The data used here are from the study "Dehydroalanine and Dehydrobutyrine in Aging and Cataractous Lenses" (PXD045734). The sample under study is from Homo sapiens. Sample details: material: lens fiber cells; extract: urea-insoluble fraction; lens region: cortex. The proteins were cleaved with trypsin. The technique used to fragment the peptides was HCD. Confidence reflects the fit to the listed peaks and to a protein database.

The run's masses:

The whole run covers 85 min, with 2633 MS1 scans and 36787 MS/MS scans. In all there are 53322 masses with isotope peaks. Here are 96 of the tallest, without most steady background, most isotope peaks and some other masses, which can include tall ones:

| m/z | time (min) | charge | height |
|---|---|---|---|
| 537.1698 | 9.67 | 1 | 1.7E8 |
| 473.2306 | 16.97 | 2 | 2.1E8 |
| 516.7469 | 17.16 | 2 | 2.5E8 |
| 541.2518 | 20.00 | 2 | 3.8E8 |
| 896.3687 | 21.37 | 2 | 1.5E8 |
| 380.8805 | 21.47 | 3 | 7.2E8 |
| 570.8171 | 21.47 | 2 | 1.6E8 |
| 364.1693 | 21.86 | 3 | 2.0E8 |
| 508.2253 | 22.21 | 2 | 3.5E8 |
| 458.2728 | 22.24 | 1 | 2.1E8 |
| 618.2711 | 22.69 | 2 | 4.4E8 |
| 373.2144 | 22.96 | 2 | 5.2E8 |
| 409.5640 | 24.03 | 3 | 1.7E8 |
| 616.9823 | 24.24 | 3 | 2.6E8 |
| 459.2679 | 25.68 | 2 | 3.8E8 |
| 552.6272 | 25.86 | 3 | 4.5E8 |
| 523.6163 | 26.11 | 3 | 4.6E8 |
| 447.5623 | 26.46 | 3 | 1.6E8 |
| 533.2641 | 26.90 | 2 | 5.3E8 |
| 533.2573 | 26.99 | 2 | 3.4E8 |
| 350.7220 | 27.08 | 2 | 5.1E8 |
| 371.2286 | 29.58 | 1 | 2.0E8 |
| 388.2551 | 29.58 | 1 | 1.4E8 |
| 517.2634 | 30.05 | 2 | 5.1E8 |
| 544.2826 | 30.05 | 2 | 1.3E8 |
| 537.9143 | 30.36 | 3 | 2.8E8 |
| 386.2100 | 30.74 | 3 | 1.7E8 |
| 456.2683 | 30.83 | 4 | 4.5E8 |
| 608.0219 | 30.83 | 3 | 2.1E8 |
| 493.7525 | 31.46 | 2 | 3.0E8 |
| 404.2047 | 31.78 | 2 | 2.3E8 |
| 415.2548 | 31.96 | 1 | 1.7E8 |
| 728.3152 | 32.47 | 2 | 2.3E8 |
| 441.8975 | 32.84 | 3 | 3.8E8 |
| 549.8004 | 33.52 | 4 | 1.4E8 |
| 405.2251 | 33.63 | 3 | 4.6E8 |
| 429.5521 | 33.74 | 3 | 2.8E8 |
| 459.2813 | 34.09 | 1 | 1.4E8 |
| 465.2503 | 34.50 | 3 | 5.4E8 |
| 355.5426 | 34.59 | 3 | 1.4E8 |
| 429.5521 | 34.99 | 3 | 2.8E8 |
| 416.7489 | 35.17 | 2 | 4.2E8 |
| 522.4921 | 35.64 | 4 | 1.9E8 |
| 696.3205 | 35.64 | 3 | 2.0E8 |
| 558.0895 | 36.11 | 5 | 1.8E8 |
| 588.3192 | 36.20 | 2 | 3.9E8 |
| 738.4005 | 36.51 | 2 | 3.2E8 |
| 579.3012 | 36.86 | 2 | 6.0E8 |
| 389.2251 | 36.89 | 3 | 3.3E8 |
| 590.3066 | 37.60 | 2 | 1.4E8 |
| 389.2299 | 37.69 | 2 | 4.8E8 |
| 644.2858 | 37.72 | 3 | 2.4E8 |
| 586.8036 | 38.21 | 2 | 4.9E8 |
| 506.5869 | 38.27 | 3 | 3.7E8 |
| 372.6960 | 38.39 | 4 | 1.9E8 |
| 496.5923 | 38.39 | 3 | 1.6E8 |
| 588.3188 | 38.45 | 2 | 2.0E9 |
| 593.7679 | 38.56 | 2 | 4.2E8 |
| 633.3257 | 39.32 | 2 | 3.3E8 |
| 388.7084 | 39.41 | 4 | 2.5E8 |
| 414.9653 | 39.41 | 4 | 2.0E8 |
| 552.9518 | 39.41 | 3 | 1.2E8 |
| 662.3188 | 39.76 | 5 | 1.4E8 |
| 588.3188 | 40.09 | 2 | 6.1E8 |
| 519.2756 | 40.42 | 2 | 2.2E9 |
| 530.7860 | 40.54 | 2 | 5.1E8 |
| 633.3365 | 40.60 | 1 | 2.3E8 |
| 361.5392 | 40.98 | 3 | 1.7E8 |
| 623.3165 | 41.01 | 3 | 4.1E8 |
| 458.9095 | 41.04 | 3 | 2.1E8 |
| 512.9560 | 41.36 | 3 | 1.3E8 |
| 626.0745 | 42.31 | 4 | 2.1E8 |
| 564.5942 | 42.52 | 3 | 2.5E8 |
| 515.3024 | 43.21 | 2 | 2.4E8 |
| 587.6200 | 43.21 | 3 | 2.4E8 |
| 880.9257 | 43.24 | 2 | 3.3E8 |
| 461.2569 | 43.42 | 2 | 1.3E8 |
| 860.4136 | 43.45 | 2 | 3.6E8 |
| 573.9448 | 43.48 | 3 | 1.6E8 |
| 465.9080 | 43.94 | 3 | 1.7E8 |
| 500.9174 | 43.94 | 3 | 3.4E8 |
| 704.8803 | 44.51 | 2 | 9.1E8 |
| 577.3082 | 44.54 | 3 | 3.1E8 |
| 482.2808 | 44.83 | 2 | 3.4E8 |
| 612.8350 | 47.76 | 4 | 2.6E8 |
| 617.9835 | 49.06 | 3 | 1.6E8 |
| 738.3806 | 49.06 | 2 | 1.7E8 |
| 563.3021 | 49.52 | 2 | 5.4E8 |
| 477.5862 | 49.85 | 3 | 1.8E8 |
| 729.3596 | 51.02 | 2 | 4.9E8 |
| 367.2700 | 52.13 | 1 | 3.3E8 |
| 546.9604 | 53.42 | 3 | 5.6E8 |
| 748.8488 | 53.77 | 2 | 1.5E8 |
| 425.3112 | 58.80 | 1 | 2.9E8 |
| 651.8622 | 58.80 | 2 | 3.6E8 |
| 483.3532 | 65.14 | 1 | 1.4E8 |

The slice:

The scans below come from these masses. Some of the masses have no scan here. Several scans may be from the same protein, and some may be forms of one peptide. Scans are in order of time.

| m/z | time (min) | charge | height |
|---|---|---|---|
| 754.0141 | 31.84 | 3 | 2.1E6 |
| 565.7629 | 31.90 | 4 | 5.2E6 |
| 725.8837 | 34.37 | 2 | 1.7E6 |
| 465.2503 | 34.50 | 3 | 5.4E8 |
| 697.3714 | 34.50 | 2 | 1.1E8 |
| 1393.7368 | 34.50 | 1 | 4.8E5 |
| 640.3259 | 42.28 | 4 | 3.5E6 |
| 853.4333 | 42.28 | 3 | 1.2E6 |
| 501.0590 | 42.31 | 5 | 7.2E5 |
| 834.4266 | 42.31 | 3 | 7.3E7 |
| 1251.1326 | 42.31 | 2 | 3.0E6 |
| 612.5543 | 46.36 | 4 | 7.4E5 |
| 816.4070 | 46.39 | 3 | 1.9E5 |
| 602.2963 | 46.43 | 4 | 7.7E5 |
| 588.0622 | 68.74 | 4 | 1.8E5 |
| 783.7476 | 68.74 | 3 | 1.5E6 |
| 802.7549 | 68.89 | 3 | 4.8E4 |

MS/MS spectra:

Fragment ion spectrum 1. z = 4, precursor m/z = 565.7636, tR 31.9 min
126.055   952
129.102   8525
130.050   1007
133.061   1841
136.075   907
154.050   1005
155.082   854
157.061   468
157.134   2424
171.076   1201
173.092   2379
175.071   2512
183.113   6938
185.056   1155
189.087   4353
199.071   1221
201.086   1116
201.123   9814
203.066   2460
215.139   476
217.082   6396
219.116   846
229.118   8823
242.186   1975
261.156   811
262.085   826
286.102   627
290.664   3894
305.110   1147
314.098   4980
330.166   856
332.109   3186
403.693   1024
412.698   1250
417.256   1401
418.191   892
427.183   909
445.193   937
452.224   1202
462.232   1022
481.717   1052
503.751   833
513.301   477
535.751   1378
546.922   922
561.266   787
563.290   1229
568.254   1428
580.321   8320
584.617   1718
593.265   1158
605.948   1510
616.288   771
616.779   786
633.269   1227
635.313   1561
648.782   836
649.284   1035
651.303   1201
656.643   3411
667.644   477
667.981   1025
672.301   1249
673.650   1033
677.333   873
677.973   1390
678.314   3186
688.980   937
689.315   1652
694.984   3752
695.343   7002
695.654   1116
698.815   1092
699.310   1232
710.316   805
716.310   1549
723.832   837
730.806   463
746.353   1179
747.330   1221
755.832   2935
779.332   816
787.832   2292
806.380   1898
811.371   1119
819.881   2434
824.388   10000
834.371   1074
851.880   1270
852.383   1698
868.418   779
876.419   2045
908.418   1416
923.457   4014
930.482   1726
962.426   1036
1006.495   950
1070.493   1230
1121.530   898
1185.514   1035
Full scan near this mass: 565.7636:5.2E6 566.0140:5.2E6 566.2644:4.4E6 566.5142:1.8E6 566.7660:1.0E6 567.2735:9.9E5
Best hit: LDSELKNM(+15.99)QDM(+15.99)VEDYRNK - 99%
Source protein: Keratin, type II cytoskeletal 1 (KRT1, P04264) (or a close relative), a common contaminant
Interpreted peaks: 129.10 y1-H2O | 136.08 immonium Y | 175.07 int(DS-CO) | 185.06 int(DS-H2O) | 189.09 int(SE-CO) | 199.07 int(SE-H2O) | 201.12 a2 | 203.07 int(DS) | 217.08 int(SE) | 229.12 b2 | 242.19 int(LK) | 261.16 y2 | 262.09 int(NM(+15.99)) | 290.66 y4²⁺ | 314.10 int(DSE-H2O) | 330.17 int(SEL) | 332.11 int(DSE) | 403.69 y6-H2O²⁺ | 412.70 y6²⁺ | 417.26 y3 | 427.18 b4-H2O | 445.19 b4 | 462.23 y7²⁺ | 503.75 y8-CH4SO²⁺ | 535.75 y8²⁺ | 561.27 y9-CH4SO²⁺ | 563.29 y4-NH3 | 568.25 y13³⁺ | 580.32 y4 | 593.27 y9²⁺ | 605.95 y14³⁺ | 648.78 y10-NH3²⁺ | 649.28 y10-NH3²⁺+i | 677.33 y5-H2O | 677.97 y16³⁺ | 678.31 y5-NH3 | 695.34 y5 | 698.82 y11-CH4SO²⁺ | 699.31 y11-CH4SO²⁺+i | 710.32 b12-NH3²⁺ | 716.31 y17³⁺ | 730.81 y11²⁺ | 755.83 y12-CH4SO²⁺ | 787.83 y12²⁺ | 806.38 y6-H2O | 819.88 y13-CH4SO²⁺ | 824.39 y6 | 851.88 y13²⁺ | 852.38 y13²⁺+i | 876.42 y14-CH4SO²⁺ | 908.42 y14²⁺ | 923.46 y7 | 1006.50 y8-CH4SO | 1070.49 y8 | 1185.51 y9

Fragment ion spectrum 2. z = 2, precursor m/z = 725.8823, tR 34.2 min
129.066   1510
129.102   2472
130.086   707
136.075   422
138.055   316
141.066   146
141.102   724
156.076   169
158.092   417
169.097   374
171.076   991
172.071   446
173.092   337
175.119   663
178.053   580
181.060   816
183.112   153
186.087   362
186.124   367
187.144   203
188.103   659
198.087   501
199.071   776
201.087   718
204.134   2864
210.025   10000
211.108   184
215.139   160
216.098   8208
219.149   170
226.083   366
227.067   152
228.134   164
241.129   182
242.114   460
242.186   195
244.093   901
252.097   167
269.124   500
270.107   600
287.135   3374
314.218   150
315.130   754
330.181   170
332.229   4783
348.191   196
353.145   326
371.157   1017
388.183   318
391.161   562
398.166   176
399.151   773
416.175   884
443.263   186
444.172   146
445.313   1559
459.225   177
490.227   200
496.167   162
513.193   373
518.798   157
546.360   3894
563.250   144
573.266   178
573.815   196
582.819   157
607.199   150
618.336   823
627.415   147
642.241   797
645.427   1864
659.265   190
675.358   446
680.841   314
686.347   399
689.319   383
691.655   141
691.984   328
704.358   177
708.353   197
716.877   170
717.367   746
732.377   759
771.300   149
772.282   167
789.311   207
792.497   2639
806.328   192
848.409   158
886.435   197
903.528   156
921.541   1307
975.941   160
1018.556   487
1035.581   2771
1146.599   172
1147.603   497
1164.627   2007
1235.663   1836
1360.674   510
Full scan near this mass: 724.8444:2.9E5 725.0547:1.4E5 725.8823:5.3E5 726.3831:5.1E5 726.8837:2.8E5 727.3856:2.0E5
Best hit: TNAENEFVTIK(+57.02)K - 55% / TNAENEFVTIKK(+57.02) - 20%
Source protein: Keratin, type II cytoskeletal 1 (KRT1, P04264) (or a close relative), a common contaminant, if the peptide is right
Interpreted peaks (top candidate): 129.10 y1-H2O | 130.09 y1-NH3 | 158.09 int(NA-CO) | 173.09 int(AE-CO) | 186.09 int(NA) | 187.14 int(TI-CO) | 188.10 a2 | 198.09 b2-H2O | 199.07 b2-NH3 | 201.09 int(AE) | 215.14 int(TI) | 216.10 b2 | 226.08 int(EN-H2O) | 244.09 int(EN) | 269.12 b3-H2O | 270.11 b3-NH3 | 287.14 b3 | 314.22 y2-H2O | 315.13 int(NAE) | 330.18 int(FVT-H2O) | 332.23 y2 | 348.19 int(FVT) | 388.18 a4 | 391.16 int(NEF) | 398.17 b4-H2O | 399.15 b4-NH3 | 416.18 b4 | 444.17 int(AENE) | 445.31 y3 | 490.23 int(NEFV) | 513.19 b5-NH3 | 546.36 y4 | 573.82 y9-H2O²⁺ | 582.82 y9²⁺ | 618.34 y10²⁺ | 627.42 y5-H2O | 642.24 b6-NH3 | 645.43 y5 | 659.27 b6 | 675.36 y11²⁺ | 716.88 p-H2O²⁺ | 717.37 p-NH3²⁺ | 789.31 b7-NH3 | 792.50 y6 | 806.33 b7 | 903.53 y7-H2O | 921.54 y7 | 1018.56 y8-NH3 | 1035.58 y8 | 1147.60 y9-NH3 | 1164.63 y9 | 1235.66 y10

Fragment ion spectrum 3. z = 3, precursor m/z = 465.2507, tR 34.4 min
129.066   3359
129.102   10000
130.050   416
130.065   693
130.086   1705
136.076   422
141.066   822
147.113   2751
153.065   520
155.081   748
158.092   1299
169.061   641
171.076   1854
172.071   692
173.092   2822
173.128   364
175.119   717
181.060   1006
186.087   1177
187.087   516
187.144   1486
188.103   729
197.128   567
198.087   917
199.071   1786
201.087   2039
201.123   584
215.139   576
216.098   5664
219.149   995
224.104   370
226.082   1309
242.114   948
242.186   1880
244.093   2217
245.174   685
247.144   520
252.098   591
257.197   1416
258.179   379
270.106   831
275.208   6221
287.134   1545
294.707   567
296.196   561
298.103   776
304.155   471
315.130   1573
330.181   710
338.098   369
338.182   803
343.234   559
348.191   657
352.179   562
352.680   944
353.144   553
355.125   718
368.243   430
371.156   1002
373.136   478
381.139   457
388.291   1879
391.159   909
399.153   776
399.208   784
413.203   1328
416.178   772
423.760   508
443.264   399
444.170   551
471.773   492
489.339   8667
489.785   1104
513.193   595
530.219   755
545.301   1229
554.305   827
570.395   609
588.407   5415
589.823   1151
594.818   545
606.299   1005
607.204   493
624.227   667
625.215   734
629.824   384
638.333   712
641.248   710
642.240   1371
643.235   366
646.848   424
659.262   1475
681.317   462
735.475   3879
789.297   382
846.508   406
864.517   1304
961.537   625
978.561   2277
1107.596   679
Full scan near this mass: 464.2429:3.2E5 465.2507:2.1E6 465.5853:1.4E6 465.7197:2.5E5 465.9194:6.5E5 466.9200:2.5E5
Best hit: TNAENEFVTIKK - 99%
Source protein: Keratin, type II cytoskeletal 1 (KRT1, P04264) (or a close relative), a common contaminant
Interpreted peaks: 129.10 y1-H2O | 130.09 y1-NH3 | 147.11 y1 | 158.09 int(NA-CO) | 173.09 int(AE-CO) | 173.13 int(VT-CO) | 186.09 int(NA) | 187.14 int(TI-CO) | 188.10 a2 | 197.13 int(TI-H2O) | 198.09 b2-H2O | 199.07 b2-NH3 | 201.09 int(AE) | 201.12 int(VT) | 215.14 int(TI) | 216.10 b2 | 219.15 int(FV-CO) | 226.08 int(EN-H2O) | 242.19 int(IK) | 244.09 int(EN) | 245.17 y4²⁺ | 247.14 int(FV) | 257.20 y2-H2O | 258.18 y2-NH3 | 270.11 b3-NH3 | 275.21 y2 | 287.13 b3 | 294.71 y5²⁺ | 315.13 int(NAE) | 330.18 int(FVT-H2O) | 343.23 int(TIK) | 348.19 int(FVT) | 355.13 int(ENE-H2O) | 368.24 y6²⁺ | 373.14 int(ENE) | 388.29 y3 | 391.16 int(NEF) | 399.15 b4-NH3 | 416.18 b4 | 423.76 y7-H2O²⁺ | 444.17 int(AENE) | 489.34 y4 | 489.79 y8²⁺ | 513.19 b5-NH3 | 530.22 b5 | 545.30 y9-H2O²⁺ | 554.31 y9²⁺ | 570.40 y5-H2O | 588.41 y5 | 589.82 y10²⁺ | 638.33 y11-NH3²⁺ | 641.25 b6-H2O | 642.24 b6-NH3 | 646.85 y11²⁺ | 659.26 b6 | 735.48 y6 | 789.30 b7-NH3 | 846.51 y7-H2O | 864.52 y7 | 961.54 y8-NH3 | 978.56 y8 | 1107.60 y9

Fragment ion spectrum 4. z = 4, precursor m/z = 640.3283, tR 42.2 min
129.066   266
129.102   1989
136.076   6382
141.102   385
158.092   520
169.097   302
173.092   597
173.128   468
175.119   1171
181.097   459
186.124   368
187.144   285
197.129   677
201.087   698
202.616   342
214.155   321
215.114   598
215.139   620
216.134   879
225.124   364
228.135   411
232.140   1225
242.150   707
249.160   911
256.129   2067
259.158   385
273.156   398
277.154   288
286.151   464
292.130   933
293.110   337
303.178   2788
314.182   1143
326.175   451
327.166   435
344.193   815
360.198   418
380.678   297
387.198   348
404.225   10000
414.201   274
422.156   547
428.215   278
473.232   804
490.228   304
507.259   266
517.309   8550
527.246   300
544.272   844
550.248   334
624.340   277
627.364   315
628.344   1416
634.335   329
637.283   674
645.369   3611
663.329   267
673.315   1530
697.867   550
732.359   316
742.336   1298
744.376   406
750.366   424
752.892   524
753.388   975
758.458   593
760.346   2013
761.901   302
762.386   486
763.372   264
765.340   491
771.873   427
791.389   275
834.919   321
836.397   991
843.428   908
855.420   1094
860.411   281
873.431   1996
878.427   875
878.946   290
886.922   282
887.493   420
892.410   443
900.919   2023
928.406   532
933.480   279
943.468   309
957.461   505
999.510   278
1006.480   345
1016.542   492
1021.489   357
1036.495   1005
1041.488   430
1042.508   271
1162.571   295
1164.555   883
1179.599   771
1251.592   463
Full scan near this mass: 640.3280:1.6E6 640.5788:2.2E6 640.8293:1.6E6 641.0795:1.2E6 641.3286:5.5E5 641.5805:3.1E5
Best hit: (+57.02)-SKAEAESLYQSKYEELQITAGR - 35% / SK(+57.02)AEAESLYQSKYEELQITAGR - 35%
Source protein: Keratin, type II cytoskeletal 1 (KRT1, P04264) (or a close relative), a common contaminant, if the peptide is right
Interpreted peaks (top candidate): 129.07 int(AG) | 136.08 immonium Y | 158.09 y1-NH3 | 173.09 int(TA) | 175.12 y1 | 187.14 int(IT-CO) | 197.13 int(IT-H2O) | 201.09 int(AE) | 202.62 y4²⁺ | 214.16 int(LQ-CO) | 215.11 y2-NH3 | 215.14 int(IT) | 216.13 int(SK) | 232.14 y2 | 242.15 int(LQ) | 249.16 int(LY-CO) | 256.13 b2-NH3 | 259.16 y5²⁺ | 273.16 b2 | 277.15 int(LY) | 286.15 y3-NH3 | 292.13 int(YQ) | 303.18 y3 | 314.18 y6-H2O²⁺ | 327.17 b3-NH3 | 344.19 b3 | 380.68 b7²⁺ | 387.20 y4-NH3 | 404.23 y4 | 422.16 int(YEE) | 428.22 b8-H2O²⁺ | 473.23 b4 | 507.26 int(YQSK) | 517.31 y5 | 527.25 b5-NH3 | 544.27 b5 | 550.25 int(KYEE) | 628.34 y6-NH3 | 645.37 y6 | 673.32 b6 | 697.87 y12²⁺ | 742.34 b7-H2O | 752.89 y13-H2O²⁺ | 753.39 y13-NH3²⁺ | 758.46 y7 | 760.35 b7 | 761.90 y13²⁺ | 771.87 b13²⁺ | 834.92 y14-NH3²⁺ | 836.40 b14²⁺ | 843.43 y14²⁺ | 855.42 b8-H2O | 873.43 b8 | 887.49 y8 | 892.41 b15-NH3²⁺ | 900.92 b15²⁺ | 957.46 b16²⁺ | 999.51 y9-NH3 | 1016.54 y9 | 1021.49 b17²⁺ | 1036.50 b9 | 1162.57 y10-NH3 | 1164.56 b10 | 1179.60 y10 | 1251.59 b11

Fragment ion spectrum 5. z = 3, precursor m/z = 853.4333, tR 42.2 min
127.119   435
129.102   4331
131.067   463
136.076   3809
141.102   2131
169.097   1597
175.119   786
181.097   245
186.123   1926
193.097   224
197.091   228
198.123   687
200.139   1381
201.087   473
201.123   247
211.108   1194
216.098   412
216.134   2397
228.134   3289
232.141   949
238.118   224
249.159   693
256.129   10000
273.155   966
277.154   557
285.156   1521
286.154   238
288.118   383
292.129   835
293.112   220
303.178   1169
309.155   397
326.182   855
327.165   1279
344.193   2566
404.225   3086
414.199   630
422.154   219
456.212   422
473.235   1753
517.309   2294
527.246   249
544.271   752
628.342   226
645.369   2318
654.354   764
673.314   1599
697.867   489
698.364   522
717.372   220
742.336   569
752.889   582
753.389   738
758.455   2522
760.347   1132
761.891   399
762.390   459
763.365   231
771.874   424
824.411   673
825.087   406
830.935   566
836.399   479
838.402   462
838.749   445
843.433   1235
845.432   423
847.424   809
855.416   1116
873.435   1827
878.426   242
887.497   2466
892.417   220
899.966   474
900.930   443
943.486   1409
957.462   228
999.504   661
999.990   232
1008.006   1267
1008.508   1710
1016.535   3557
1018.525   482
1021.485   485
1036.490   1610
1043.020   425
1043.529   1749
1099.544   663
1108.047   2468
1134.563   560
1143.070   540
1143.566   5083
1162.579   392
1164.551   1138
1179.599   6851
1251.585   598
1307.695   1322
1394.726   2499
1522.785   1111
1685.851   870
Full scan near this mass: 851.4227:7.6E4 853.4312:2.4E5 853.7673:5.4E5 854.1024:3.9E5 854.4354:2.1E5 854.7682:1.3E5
Best hit: SK(+57.02)AEAESLYQSKYEELQITAGR - 45% / (+57.02)-SKAEAESLYQSKYEELQITAGR - 25%
Source protein: Keratin, type II cytoskeletal 1 (KRT1, P04264) (or a close relative), a common contaminant, if the peptide is right
Interpreted peaks (top candidate): 136.08 immonium Y | 175.12 y1 | 198.12 int(SK-H2O) | 201.09 int(AE) | 201.12 int(SL) | 216.10 int(QS) | 216.13 int(SK) | 232.14 y2 | 249.16 int(LY-CO) | 256.13 b2-NH3 | 273.16 b2 | 277.15 int(LY) | 286.15 y3-NH3 | 288.12 int(AES) | 292.13 int(YQ) | 293.11 int(YE) | 303.18 y3 | 326.18 b3-H2O | 327.17 b3-NH3 | 344.19 b3 | 404.23 y4 | 422.15 int(YEE) | 456.21 b4-NH3 | 473.24 b4 | 517.31 y5 | 527.25 b5-NH3 | 544.27 b5 | 628.34 y6-NH3 | 645.37 y6 | 654.35 y11²⁺ | 673.31 b6 | 697.87 y12²⁺ | 698.36 y12²⁺+i | 742.34 b7-H2O | 752.89 y13-H2O²⁺ | 753.39 y13-NH3²⁺ | 758.46 y7 | 760.35 b7 | 761.89 y13²⁺ | 762.39 y13²⁺+i | 763.37 b13-NH3²⁺ | 771.87 b13²⁺ | 836.40 b14²⁺ | 843.43 y14²⁺ | 845.43 a8 | 847.42 p-H2O³⁺ | 855.42 b8-H2O | 873.44 b8 | 887.50 y8 | 899.97 y15²⁺ | 943.49 y16²⁺ | 957.46 b16²⁺ | 999.50 y9-NH3 | 1008.01 y17²⁺ | 1008.51 y17²⁺+i | 1016.54 y9 | 1021.49 b17²⁺ | 1036.49 b9 | 1043.53 y18²⁺ | 1099.54 y19-NH3²⁺ | 1108.05 y19²⁺ | 1134.56 y20-H2O²⁺ | 1143.57 y20²⁺ | 1162.58 y10-NH3 | 1164.55 b10 | 1179.60 y10 | 1251.59 b11 | 1307.70 y11 | 1394.73 y12 | 1522.79 y13 | 1685.85 y14

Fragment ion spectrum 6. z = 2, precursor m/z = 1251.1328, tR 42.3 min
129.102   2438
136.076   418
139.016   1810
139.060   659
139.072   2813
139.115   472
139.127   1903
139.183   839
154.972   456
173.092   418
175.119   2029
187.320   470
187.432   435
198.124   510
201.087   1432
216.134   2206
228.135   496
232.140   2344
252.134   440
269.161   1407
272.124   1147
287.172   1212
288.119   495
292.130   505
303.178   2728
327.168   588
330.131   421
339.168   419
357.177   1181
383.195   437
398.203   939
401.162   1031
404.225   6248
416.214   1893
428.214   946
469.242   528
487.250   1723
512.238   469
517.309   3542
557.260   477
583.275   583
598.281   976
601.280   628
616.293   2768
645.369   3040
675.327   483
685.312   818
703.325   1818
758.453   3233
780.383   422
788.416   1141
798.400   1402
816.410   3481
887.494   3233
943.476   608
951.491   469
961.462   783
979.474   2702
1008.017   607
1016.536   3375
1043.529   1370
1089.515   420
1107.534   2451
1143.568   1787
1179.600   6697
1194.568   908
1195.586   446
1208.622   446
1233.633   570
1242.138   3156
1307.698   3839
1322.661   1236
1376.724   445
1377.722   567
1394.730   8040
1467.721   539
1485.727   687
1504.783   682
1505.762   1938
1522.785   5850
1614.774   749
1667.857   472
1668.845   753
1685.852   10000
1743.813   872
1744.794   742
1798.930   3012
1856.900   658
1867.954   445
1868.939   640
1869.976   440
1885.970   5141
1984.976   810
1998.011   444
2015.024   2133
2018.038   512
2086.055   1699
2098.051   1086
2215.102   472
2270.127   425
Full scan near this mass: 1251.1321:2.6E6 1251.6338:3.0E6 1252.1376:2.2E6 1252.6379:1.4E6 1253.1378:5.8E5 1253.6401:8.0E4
Best hit: SKAEAESLYQSKYEELQITAGR - 99%
Source protein: Keratin, type II cytoskeletal 1 (KRT1, P04264) (or a close relative), a common contaminant
Interpreted peaks: 136.08 immonium Y | 173.09 int(TA) | 175.12 y1 | 198.12 b2-H2O | 201.09 int(AE) | 216.13 b2 | 232.14 y2 | 269.16 b3-H2O | 272.12 int(AEA) | 287.17 b3 | 288.12 int(AES) | 292.13 int(YQ) | 303.18 y3 | 330.13 int(EAE) | 398.20 b4-H2O | 404.23 y4 | 416.21 b4 | 469.24 b5-H2O | 487.25 b5 | 517.31 y5 | 598.28 b6-H2O | 616.29 b6 | 645.37 y6 | 675.33 a7 | 685.31 b7-H2O | 703.33 b7 | 758.45 y7 | 788.42 a8 | 798.40 b8-H2O | 816.41 b8 | 887.49 y8 | 943.48 y16²⁺ | 961.46 b9-H2O | 979.47 b9 | 1008.02 y17²⁺ | 1016.54 y9 | 1043.53 y18²⁺ | 1089.52 b10-H2O | 1107.53 b10 | 1143.57 y20²⁺ | 1179.60 y10 | 1194.57 b11 | 1242.14 p-H2O²⁺ | 1307.70 y11 | 1322.66 b12 | 1376.72 y12-H2O | 1377.72 y12-H2O+i | 1394.73 y12 | 1467.72 b13-H2O | 1485.73 b13 | 1504.78 y13-H2O | 1505.76 y13-NH3 | 1522.79 y13 | 1614.77 b14 | 1667.86 y14-H2O | 1668.85 y14-NH3 | 1685.85 y14 | 1743.81 b15 | 1798.93 y15 | 1856.90 b16 | 1867.95 y16-H2O | 1868.94 y16-NH3 | 1885.97 y16 | 1984.98 b17 | 2015.02 y17 | 2086.06 y18 | 2098.05 b18 | 2215.10 y19 | 2270.13 b20

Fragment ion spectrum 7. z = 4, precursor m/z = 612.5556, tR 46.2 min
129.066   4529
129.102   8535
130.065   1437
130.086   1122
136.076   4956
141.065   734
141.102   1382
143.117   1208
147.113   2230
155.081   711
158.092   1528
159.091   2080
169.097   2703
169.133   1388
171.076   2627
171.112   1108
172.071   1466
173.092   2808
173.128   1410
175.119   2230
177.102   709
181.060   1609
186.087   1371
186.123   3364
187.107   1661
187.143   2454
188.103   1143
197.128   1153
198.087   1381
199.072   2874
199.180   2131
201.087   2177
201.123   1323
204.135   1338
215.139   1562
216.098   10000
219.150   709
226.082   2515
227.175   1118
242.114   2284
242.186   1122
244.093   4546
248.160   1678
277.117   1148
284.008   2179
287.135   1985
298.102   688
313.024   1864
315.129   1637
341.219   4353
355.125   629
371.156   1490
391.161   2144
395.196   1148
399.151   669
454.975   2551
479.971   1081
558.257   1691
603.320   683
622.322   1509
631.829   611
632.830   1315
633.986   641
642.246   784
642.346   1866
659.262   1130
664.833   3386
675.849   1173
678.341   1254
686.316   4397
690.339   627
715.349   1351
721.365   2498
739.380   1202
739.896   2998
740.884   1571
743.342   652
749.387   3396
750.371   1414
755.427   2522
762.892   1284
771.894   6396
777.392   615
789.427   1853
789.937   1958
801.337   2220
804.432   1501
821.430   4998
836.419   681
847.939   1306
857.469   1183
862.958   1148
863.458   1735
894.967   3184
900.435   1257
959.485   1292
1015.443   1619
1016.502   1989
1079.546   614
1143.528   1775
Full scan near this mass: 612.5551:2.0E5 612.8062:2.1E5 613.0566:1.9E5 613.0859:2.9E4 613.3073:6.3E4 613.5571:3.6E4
Relative to scan 3, the neutral mass is about 1053.46 Da heavier. The peaks in common include that scan's b2, b3, b6 and y1. Moved by the same mass, divided by the ion's charge: scan 3's y4²⁺ to 771.89 (y13²⁺ here), y5²⁺ to 821.43 (y14²⁺ here), y6²⁺ to 894.97 (y15²⁺ here), y8²⁺ to 1016.50 (y17²⁺ here).
Best hit: TNAENEFVTIK(+57.02)KDVDGAYM(+15.99)TK - 80% / TNAENEFVTIKK(+57.02)DVDGAYM(+15.99)TK - 10%
Source protein: Keratin, type II cytoskeletal 1 (KRT1, P04264) (or a close relative), a common contaminant
Interpreted peaks (top candidate): 129.10 y1-H2O | 130.09 y1-NH3 | 136.08 immonium Y | 147.11 y1 | 188.10 a2 | 198.09 b2-H2O | 199.07 b2-NH3 | 216.10 b2 | 244.09 int(DGA) | 248.16 y2 | 287.14 b3 | 315.13 int(NAE) | 391.16 int(NEF) | 395.20 y3 | 399.15 b4-NH3 | 558.26 y4 | 622.32 y6-CH4SO | 632.83 y11-CH4SO²⁺ | 659.26 b6 | 664.83 y11²⁺ | 686.32 y6 | 721.37 y12²⁺ | 739.90 y13-CH4SO²⁺ | 762.89 y13-H2O²⁺ | 771.89 y13²⁺ | 789.43 y14-CH4SO²⁺ | 801.34 y7 | 821.43 y14²⁺ | 836.42 y8-CH4SO | 862.96 y15-CH4SO²⁺ | 863.46 y15-CH4SO²⁺+i | 894.97 y15²⁺ | 959.49 y16²⁺ | 1015.44 y9 | 1016.50 y17²⁺ | 1143.53 y10

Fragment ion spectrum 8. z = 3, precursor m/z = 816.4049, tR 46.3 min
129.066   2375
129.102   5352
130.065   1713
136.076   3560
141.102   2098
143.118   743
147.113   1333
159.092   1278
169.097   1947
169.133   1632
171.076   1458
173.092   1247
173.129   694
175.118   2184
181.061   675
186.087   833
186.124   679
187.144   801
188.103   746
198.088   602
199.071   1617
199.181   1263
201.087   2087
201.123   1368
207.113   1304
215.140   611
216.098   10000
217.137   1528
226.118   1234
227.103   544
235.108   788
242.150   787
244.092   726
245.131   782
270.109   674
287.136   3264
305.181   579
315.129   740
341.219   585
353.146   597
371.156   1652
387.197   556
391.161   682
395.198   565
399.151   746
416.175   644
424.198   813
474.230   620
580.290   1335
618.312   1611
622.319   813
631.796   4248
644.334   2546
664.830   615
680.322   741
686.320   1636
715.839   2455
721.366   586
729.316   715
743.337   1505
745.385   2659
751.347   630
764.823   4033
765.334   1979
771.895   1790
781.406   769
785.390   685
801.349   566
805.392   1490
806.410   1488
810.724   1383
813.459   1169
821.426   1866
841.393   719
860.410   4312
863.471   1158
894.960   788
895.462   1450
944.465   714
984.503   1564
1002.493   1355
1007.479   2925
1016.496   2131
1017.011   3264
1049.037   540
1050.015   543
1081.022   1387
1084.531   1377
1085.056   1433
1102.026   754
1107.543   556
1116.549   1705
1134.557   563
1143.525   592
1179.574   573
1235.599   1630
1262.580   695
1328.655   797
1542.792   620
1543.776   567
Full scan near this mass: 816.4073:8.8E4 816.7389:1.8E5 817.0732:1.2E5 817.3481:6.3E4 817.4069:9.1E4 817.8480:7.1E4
Against scan 3, this peptide measures about 1053.46 Da heavier. The peaks in common include scan 3's b2, b3, b4 and y1. Moved by the same mass, divided by the ion's charge: scan 3's y2 to 1328.66 (y11 here), y4 to 1542.79 (y13 here), y4²⁺ to 771.90 (y13²⁺ here), y5²⁺ to 821.43 (y14²⁺ here), y6²⁺ to 894.96 (y15²⁺ here).
Best hit: TNAENEFVTIK(+57.02)KDVDGAYM(+15.99)TK - 80% / TNAENEFVTIKK(+57.02)DVDGAYM(+15.99)TK - 5%
Source protein: Keratin, type II cytoskeletal 1 (KRT1, P04264) (or a close relative), a common contaminant
Interpreted peaks (top candidate): 129.10 y1-H2O | 136.08 immonium Y | 147.11 y1 | 188.10 a2 | 198.09 b2-H2O | 199.07 b2-NH3 | 216.10 b2 | 244.09 int(DGA) | 270.11 b3-NH3 | 287.14 b3 | 315.13 int(NAE) | 391.16 int(NEF) | 395.20 y3 | 399.15 b4-NH3 | 416.18 b4 | 622.32 y6-CH4SO | 664.83 y11²⁺ | 686.32 y6 | 721.37 y12²⁺ | 771.90 y13²⁺ | 801.35 y7 | 810.72 p-NH3³⁺ | 821.43 y14²⁺ | 894.96 y15²⁺ | 895.46 y15²⁺+i | 984.50 y17-CH4SO²⁺ | 1016.50 y17²⁺ | 1081.02 y18²⁺ | 1107.54 y19-H2O²⁺ | 1116.55 y19²⁺ | 1143.53 y10 | 1328.66 y11 | 1542.79 y13

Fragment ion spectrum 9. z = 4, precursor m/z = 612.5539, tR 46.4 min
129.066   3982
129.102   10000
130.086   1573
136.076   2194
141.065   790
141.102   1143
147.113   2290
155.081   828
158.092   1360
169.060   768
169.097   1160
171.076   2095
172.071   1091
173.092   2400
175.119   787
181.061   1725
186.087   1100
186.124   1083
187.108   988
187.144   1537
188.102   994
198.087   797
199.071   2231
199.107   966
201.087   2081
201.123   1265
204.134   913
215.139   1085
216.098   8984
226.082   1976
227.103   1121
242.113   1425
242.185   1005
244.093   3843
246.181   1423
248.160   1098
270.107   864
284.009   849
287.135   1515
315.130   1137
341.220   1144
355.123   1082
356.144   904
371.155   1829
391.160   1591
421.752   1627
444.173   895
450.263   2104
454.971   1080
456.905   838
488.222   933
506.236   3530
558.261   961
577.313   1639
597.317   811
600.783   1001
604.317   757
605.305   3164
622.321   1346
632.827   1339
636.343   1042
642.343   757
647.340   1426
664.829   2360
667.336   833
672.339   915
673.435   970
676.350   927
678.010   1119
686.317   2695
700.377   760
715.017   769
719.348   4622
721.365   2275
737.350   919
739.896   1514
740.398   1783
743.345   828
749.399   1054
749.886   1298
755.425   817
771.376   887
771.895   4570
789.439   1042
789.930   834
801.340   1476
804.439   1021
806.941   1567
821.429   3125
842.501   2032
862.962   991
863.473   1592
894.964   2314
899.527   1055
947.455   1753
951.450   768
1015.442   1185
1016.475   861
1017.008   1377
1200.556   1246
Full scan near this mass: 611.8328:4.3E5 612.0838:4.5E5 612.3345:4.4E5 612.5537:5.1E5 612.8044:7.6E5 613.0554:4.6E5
Against scan 3, the neutral mass is about 1053.46 Da heavier. Shared peaks include that scan's b2, b3 and y1. Moved by the same mass, divided by the ion's charge: that scan's y4²⁺ to 771.90 (y13²⁺ here), y5²⁺ to 821.43 (y14²⁺ here), y6²⁺ to 894.96 (y15²⁺ here).
Best hit: TNAENEFVTIKK(+57.02)DVDGAYM(+15.99)TK - 85%
Source protein: Keratin, type II cytoskeletal 1 (KRT1, P04264) (or a close relative), a common contaminant
Interpreted peaks: 129.10 y1-H2O | 130.09 y1-NH3 | 136.08 immonium Y | 147.11 y1 | 188.10 a2 | 198.09 b2-H2O | 199.07 b2-NH3 | 216.10 b2 | 244.09 int(DGA) | 248.16 y2 | 270.11 b3-NH3 | 287.14 b3 | 315.13 int(NAE) | 391.16 int(NEF) | 444.17 int(AENE) | 558.26 y4 | 600.78 y10²⁺ | 622.32 y6-CH4SO | 632.83 y11-CH4SO²⁺ | 664.83 y11²⁺ | 678.01 y17³⁺ | 686.32 y6 | 721.37 y12²⁺ | 737.35 y7-CH4SO | 739.90 y13-CH4SO²⁺ | 740.40 y13-CH4SO²⁺+i | 771.90 y13²⁺ | 801.34 y7 | 821.43 y14²⁺ | 862.96 y15-CH4SO²⁺ | 894.96 y15²⁺ | 1015.44 y9 | 1200.56 y10

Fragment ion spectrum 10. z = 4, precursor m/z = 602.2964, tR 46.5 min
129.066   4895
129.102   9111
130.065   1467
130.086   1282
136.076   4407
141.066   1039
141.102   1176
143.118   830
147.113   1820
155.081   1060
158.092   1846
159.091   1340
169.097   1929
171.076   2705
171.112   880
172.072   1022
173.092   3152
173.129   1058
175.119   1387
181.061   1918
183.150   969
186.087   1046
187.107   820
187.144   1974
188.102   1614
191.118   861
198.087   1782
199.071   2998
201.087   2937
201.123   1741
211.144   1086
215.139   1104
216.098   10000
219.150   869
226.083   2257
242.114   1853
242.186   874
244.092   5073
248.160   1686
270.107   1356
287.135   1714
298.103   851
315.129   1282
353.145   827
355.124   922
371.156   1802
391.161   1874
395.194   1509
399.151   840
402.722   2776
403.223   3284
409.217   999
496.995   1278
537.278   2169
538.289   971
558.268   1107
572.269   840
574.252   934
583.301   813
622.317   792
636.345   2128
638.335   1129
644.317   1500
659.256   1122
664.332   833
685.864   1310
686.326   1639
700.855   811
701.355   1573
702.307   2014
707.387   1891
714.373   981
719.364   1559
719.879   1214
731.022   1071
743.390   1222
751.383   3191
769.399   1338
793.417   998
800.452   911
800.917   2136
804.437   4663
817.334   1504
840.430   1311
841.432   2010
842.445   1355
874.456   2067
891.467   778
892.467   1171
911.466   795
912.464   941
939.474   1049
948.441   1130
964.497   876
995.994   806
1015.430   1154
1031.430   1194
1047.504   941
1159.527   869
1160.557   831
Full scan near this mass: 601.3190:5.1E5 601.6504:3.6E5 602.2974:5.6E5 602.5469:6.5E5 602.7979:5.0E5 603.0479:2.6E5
Relative to scan 9, the neutral mass is about 41.03 Da lighter. Recurring here: that scan's b2, b3, y1 and y2. Shifted by that mass, divided by the ion's charge: scan 9's y10 to 1159.53, y11²⁺ to 644.32, y12²⁺ to 700.86, y13²⁺ to 751.38, y14²⁺ to 800.92.
Best hit: TNAENEFVTIKKDVDGAYM(+31.99)TK - 85%
Source protein: Keratin, type II cytoskeletal 1 (KRT1, P04264) (or a close relative), a common contaminant
Interpreted peaks: 129.10 y1-H2O | 130.09 y1-NH3 | 136.08 immonium Y | 147.11 y1 | 188.10 a2 | 198.09 b2-H2O | 199.07 b2-NH3 | 216.10 b2 | 244.09 int(DGA) | 248.16 y2 | 270.11 b3-NH3 | 287.14 b3 | 315.13 int(NAE) | 391.16 int(NEF) | 399.15 b4-NH3 | 574.25 y4 | 583.30 y15³⁺ | 644.32 y11²⁺ | 659.26 b6 | 664.33 y17³⁺ | 700.86 y12²⁺ | 702.31 y6 | 731.02 y19³⁺ | 751.38 y13²⁺ | 800.92 y14²⁺ | 817.33 y7 | 874.46 y15²⁺ | 995.99 y17²⁺ | 1031.43 y9 | 1159.53 y10

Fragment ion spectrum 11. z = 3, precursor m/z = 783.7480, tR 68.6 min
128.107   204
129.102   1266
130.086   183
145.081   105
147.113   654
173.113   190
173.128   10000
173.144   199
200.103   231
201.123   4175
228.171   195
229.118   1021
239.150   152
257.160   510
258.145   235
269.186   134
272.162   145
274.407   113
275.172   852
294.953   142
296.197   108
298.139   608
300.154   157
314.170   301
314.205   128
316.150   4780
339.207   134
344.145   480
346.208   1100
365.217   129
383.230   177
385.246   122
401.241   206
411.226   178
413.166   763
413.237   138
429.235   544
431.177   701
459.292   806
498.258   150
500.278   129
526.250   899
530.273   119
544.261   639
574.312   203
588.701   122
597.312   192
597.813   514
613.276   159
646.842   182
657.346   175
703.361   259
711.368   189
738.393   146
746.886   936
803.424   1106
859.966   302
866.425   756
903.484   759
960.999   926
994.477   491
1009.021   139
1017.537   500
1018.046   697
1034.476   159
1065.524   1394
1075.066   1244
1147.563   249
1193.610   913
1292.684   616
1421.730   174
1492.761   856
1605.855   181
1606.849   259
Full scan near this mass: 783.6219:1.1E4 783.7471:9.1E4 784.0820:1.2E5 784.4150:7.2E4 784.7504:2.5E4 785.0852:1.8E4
Best hit: SLDLDSIIAEVKAQYEDIAQK - 99%
Source protein: Keratin, type II cytoskeletal 1 (KRT1, P04264) (or a close relative), a common contaminant
Interpreted peaks: 129.10 y1-H2O | 130.09 y1-NH3 | 147.11 y1 | 173.13 a2 | 200.10 int(AQ) | 201.12 b2 | 228.17 int(VK) | 229.12 int(LD) | 257.16 y2-H2O | 258.15 y2-NH3 | 275.17 y2 | 296.20 int(SII-H2O) | 298.14 b3-H2O | 300.15 int(AEV) | 314.17 int(IAE) | 314.21 int(SII) | 316.15 b3 | 344.15 int(DLD) | 346.21 y3 | 385.25 int(SIIA) | 401.24 a4 | 411.23 b4-H2O | 413.24 int(IAEV) | 429.24 b4 | 431.18 int(DLDS) | 459.29 y4 | 526.25 b5-H2O | 544.26 b5 | 597.31 y10²⁺ | 613.28 b6-H2O | 646.84 y11²⁺ | 703.36 y6 | 711.37 y12²⁺ | 746.89 y13²⁺ | 803.42 y14²⁺ | 859.97 y15²⁺ | 866.43 y7 | 903.48 y16²⁺ | 961.00 y17²⁺ | 994.48 y8 | 1009.02 y18-NH3²⁺ | 1017.54 y18²⁺ | 1018.05 y18²⁺+i | 1065.52 y9 | 1193.61 y10 | 1292.68 y11 | 1421.73 y12 | 1492.76 y13 | 1605.86 y14 | 1606.85 y14+i

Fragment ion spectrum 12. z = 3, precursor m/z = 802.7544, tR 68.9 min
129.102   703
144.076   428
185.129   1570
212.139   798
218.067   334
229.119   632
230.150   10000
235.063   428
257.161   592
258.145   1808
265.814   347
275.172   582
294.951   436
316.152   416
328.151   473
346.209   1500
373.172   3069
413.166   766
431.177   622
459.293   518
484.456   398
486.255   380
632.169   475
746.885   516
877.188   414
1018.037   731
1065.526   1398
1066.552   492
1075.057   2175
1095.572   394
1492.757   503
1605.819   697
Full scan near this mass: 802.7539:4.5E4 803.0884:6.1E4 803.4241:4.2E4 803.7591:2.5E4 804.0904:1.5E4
Best hit: (+57.02)-SLDLDSIIAEVKAQYEDIAQK - 35%
Source protein: Keratin, type II cytoskeletal 1 (KRT1, P04264) (or a close relative), a common contaminant, if the peptide is right
Interpreted peaks: 129.10 y1-H2O | 185.13 int(IA) | 229.12 int(LD) | 230.15 y4²⁺ | 257.16 y2-H2O | 258.15 b2 | 275.17 y2 | 316.15 int(LDS) | 346.21 y3 | 373.17 b3 | 431.18 int(DLDS) | 459.29 y4 | 486.26 b4 | 746.89 y13²⁺ | 1065.53 y9 | 1075.06 y19²⁺ | 1492.76 y13

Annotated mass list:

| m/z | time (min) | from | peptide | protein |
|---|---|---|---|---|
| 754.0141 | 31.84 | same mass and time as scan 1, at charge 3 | LDSELKNM(+15.99)QDM(+15.99)VEDYRNK | KRT1 (or a close relative), a contaminant |
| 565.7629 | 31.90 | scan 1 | LDSELKNM(+15.99)QDM(+15.99)VEDYRNK | KRT1 (or a close relative), a contaminant |
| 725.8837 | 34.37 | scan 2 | TNAENEFVTIK(+57.02)K (uncertain) | KRT1 (or a close relative), a contaminant, if the peptide is right |
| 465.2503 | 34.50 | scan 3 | TNAENEFVTIKK | KRT1 (or a close relative), a contaminant |
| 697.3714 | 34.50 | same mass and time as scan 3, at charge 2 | TNAENEFVTIKK | KRT1 (or a close relative), a contaminant |
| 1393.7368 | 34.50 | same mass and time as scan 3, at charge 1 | TNAENEFVTIKK | KRT1 (or a close relative), a contaminant |
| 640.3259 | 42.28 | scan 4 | (+57.02)-SKAEAESLYQSKYEELQITAGR (only a guess) | KRT1 (or a close relative), a contaminant, if the peptide is right |
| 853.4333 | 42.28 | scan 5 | SK(+57.02)AEAESLYQSKYEELQITAGR (only a guess) | KRT1 (or a close relative), a contaminant, if the peptide is right |
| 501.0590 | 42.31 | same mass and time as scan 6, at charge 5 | SKAEAESLYQSKYEELQITAGR | KRT1 (or a close relative), a contaminant |
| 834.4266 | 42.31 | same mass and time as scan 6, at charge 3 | SKAEAESLYQSKYEELQITAGR | KRT1 (or a close relative), a contaminant |
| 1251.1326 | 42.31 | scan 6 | SKAEAESLYQSKYEELQITAGR | KRT1 (or a close relative), a contaminant |
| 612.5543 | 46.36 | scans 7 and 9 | TNAENEFVTIKK(+57.02)DVDGAYM(+15.99)TK | KRT1 (or a close relative), a contaminant |
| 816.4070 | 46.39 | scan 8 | TNAENEFVTIK(+57.02)KDVDGAYM(+15.99)TK (site uncertain) | KRT1 (or a close relative), a contaminant |
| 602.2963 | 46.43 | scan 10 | TNAENEFVTIKKDVDGAYM(+31.99)TK | KRT1 (or a close relative), a contaminant |
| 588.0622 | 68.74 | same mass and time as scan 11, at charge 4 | SLDLDSIIAEVKAQYEDIAQK | KRT1 (or a close relative), a contaminant |
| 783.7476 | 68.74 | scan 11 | SLDLDSIIAEVKAQYEDIAQK | KRT1 (or a close relative), a contaminant |
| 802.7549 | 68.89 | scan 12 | (+57.02)-SLDLDSIIAEVKAQYEDIAQK (only a guess) | KRT1 (or a close relative), a contaminant, if the peptide is right |

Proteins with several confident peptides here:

- Scans 1, 3, 6, 7, 8, 9, 10 and 11: 5 peptides of Keratin, type II cytoskeletal 1 (KRT1, P04264), a common contaminant. These scans cover residues 252-269, 278-298 and 344-386 of its 644 residues. Scans 2, 4, 5 and 12 may belong here too.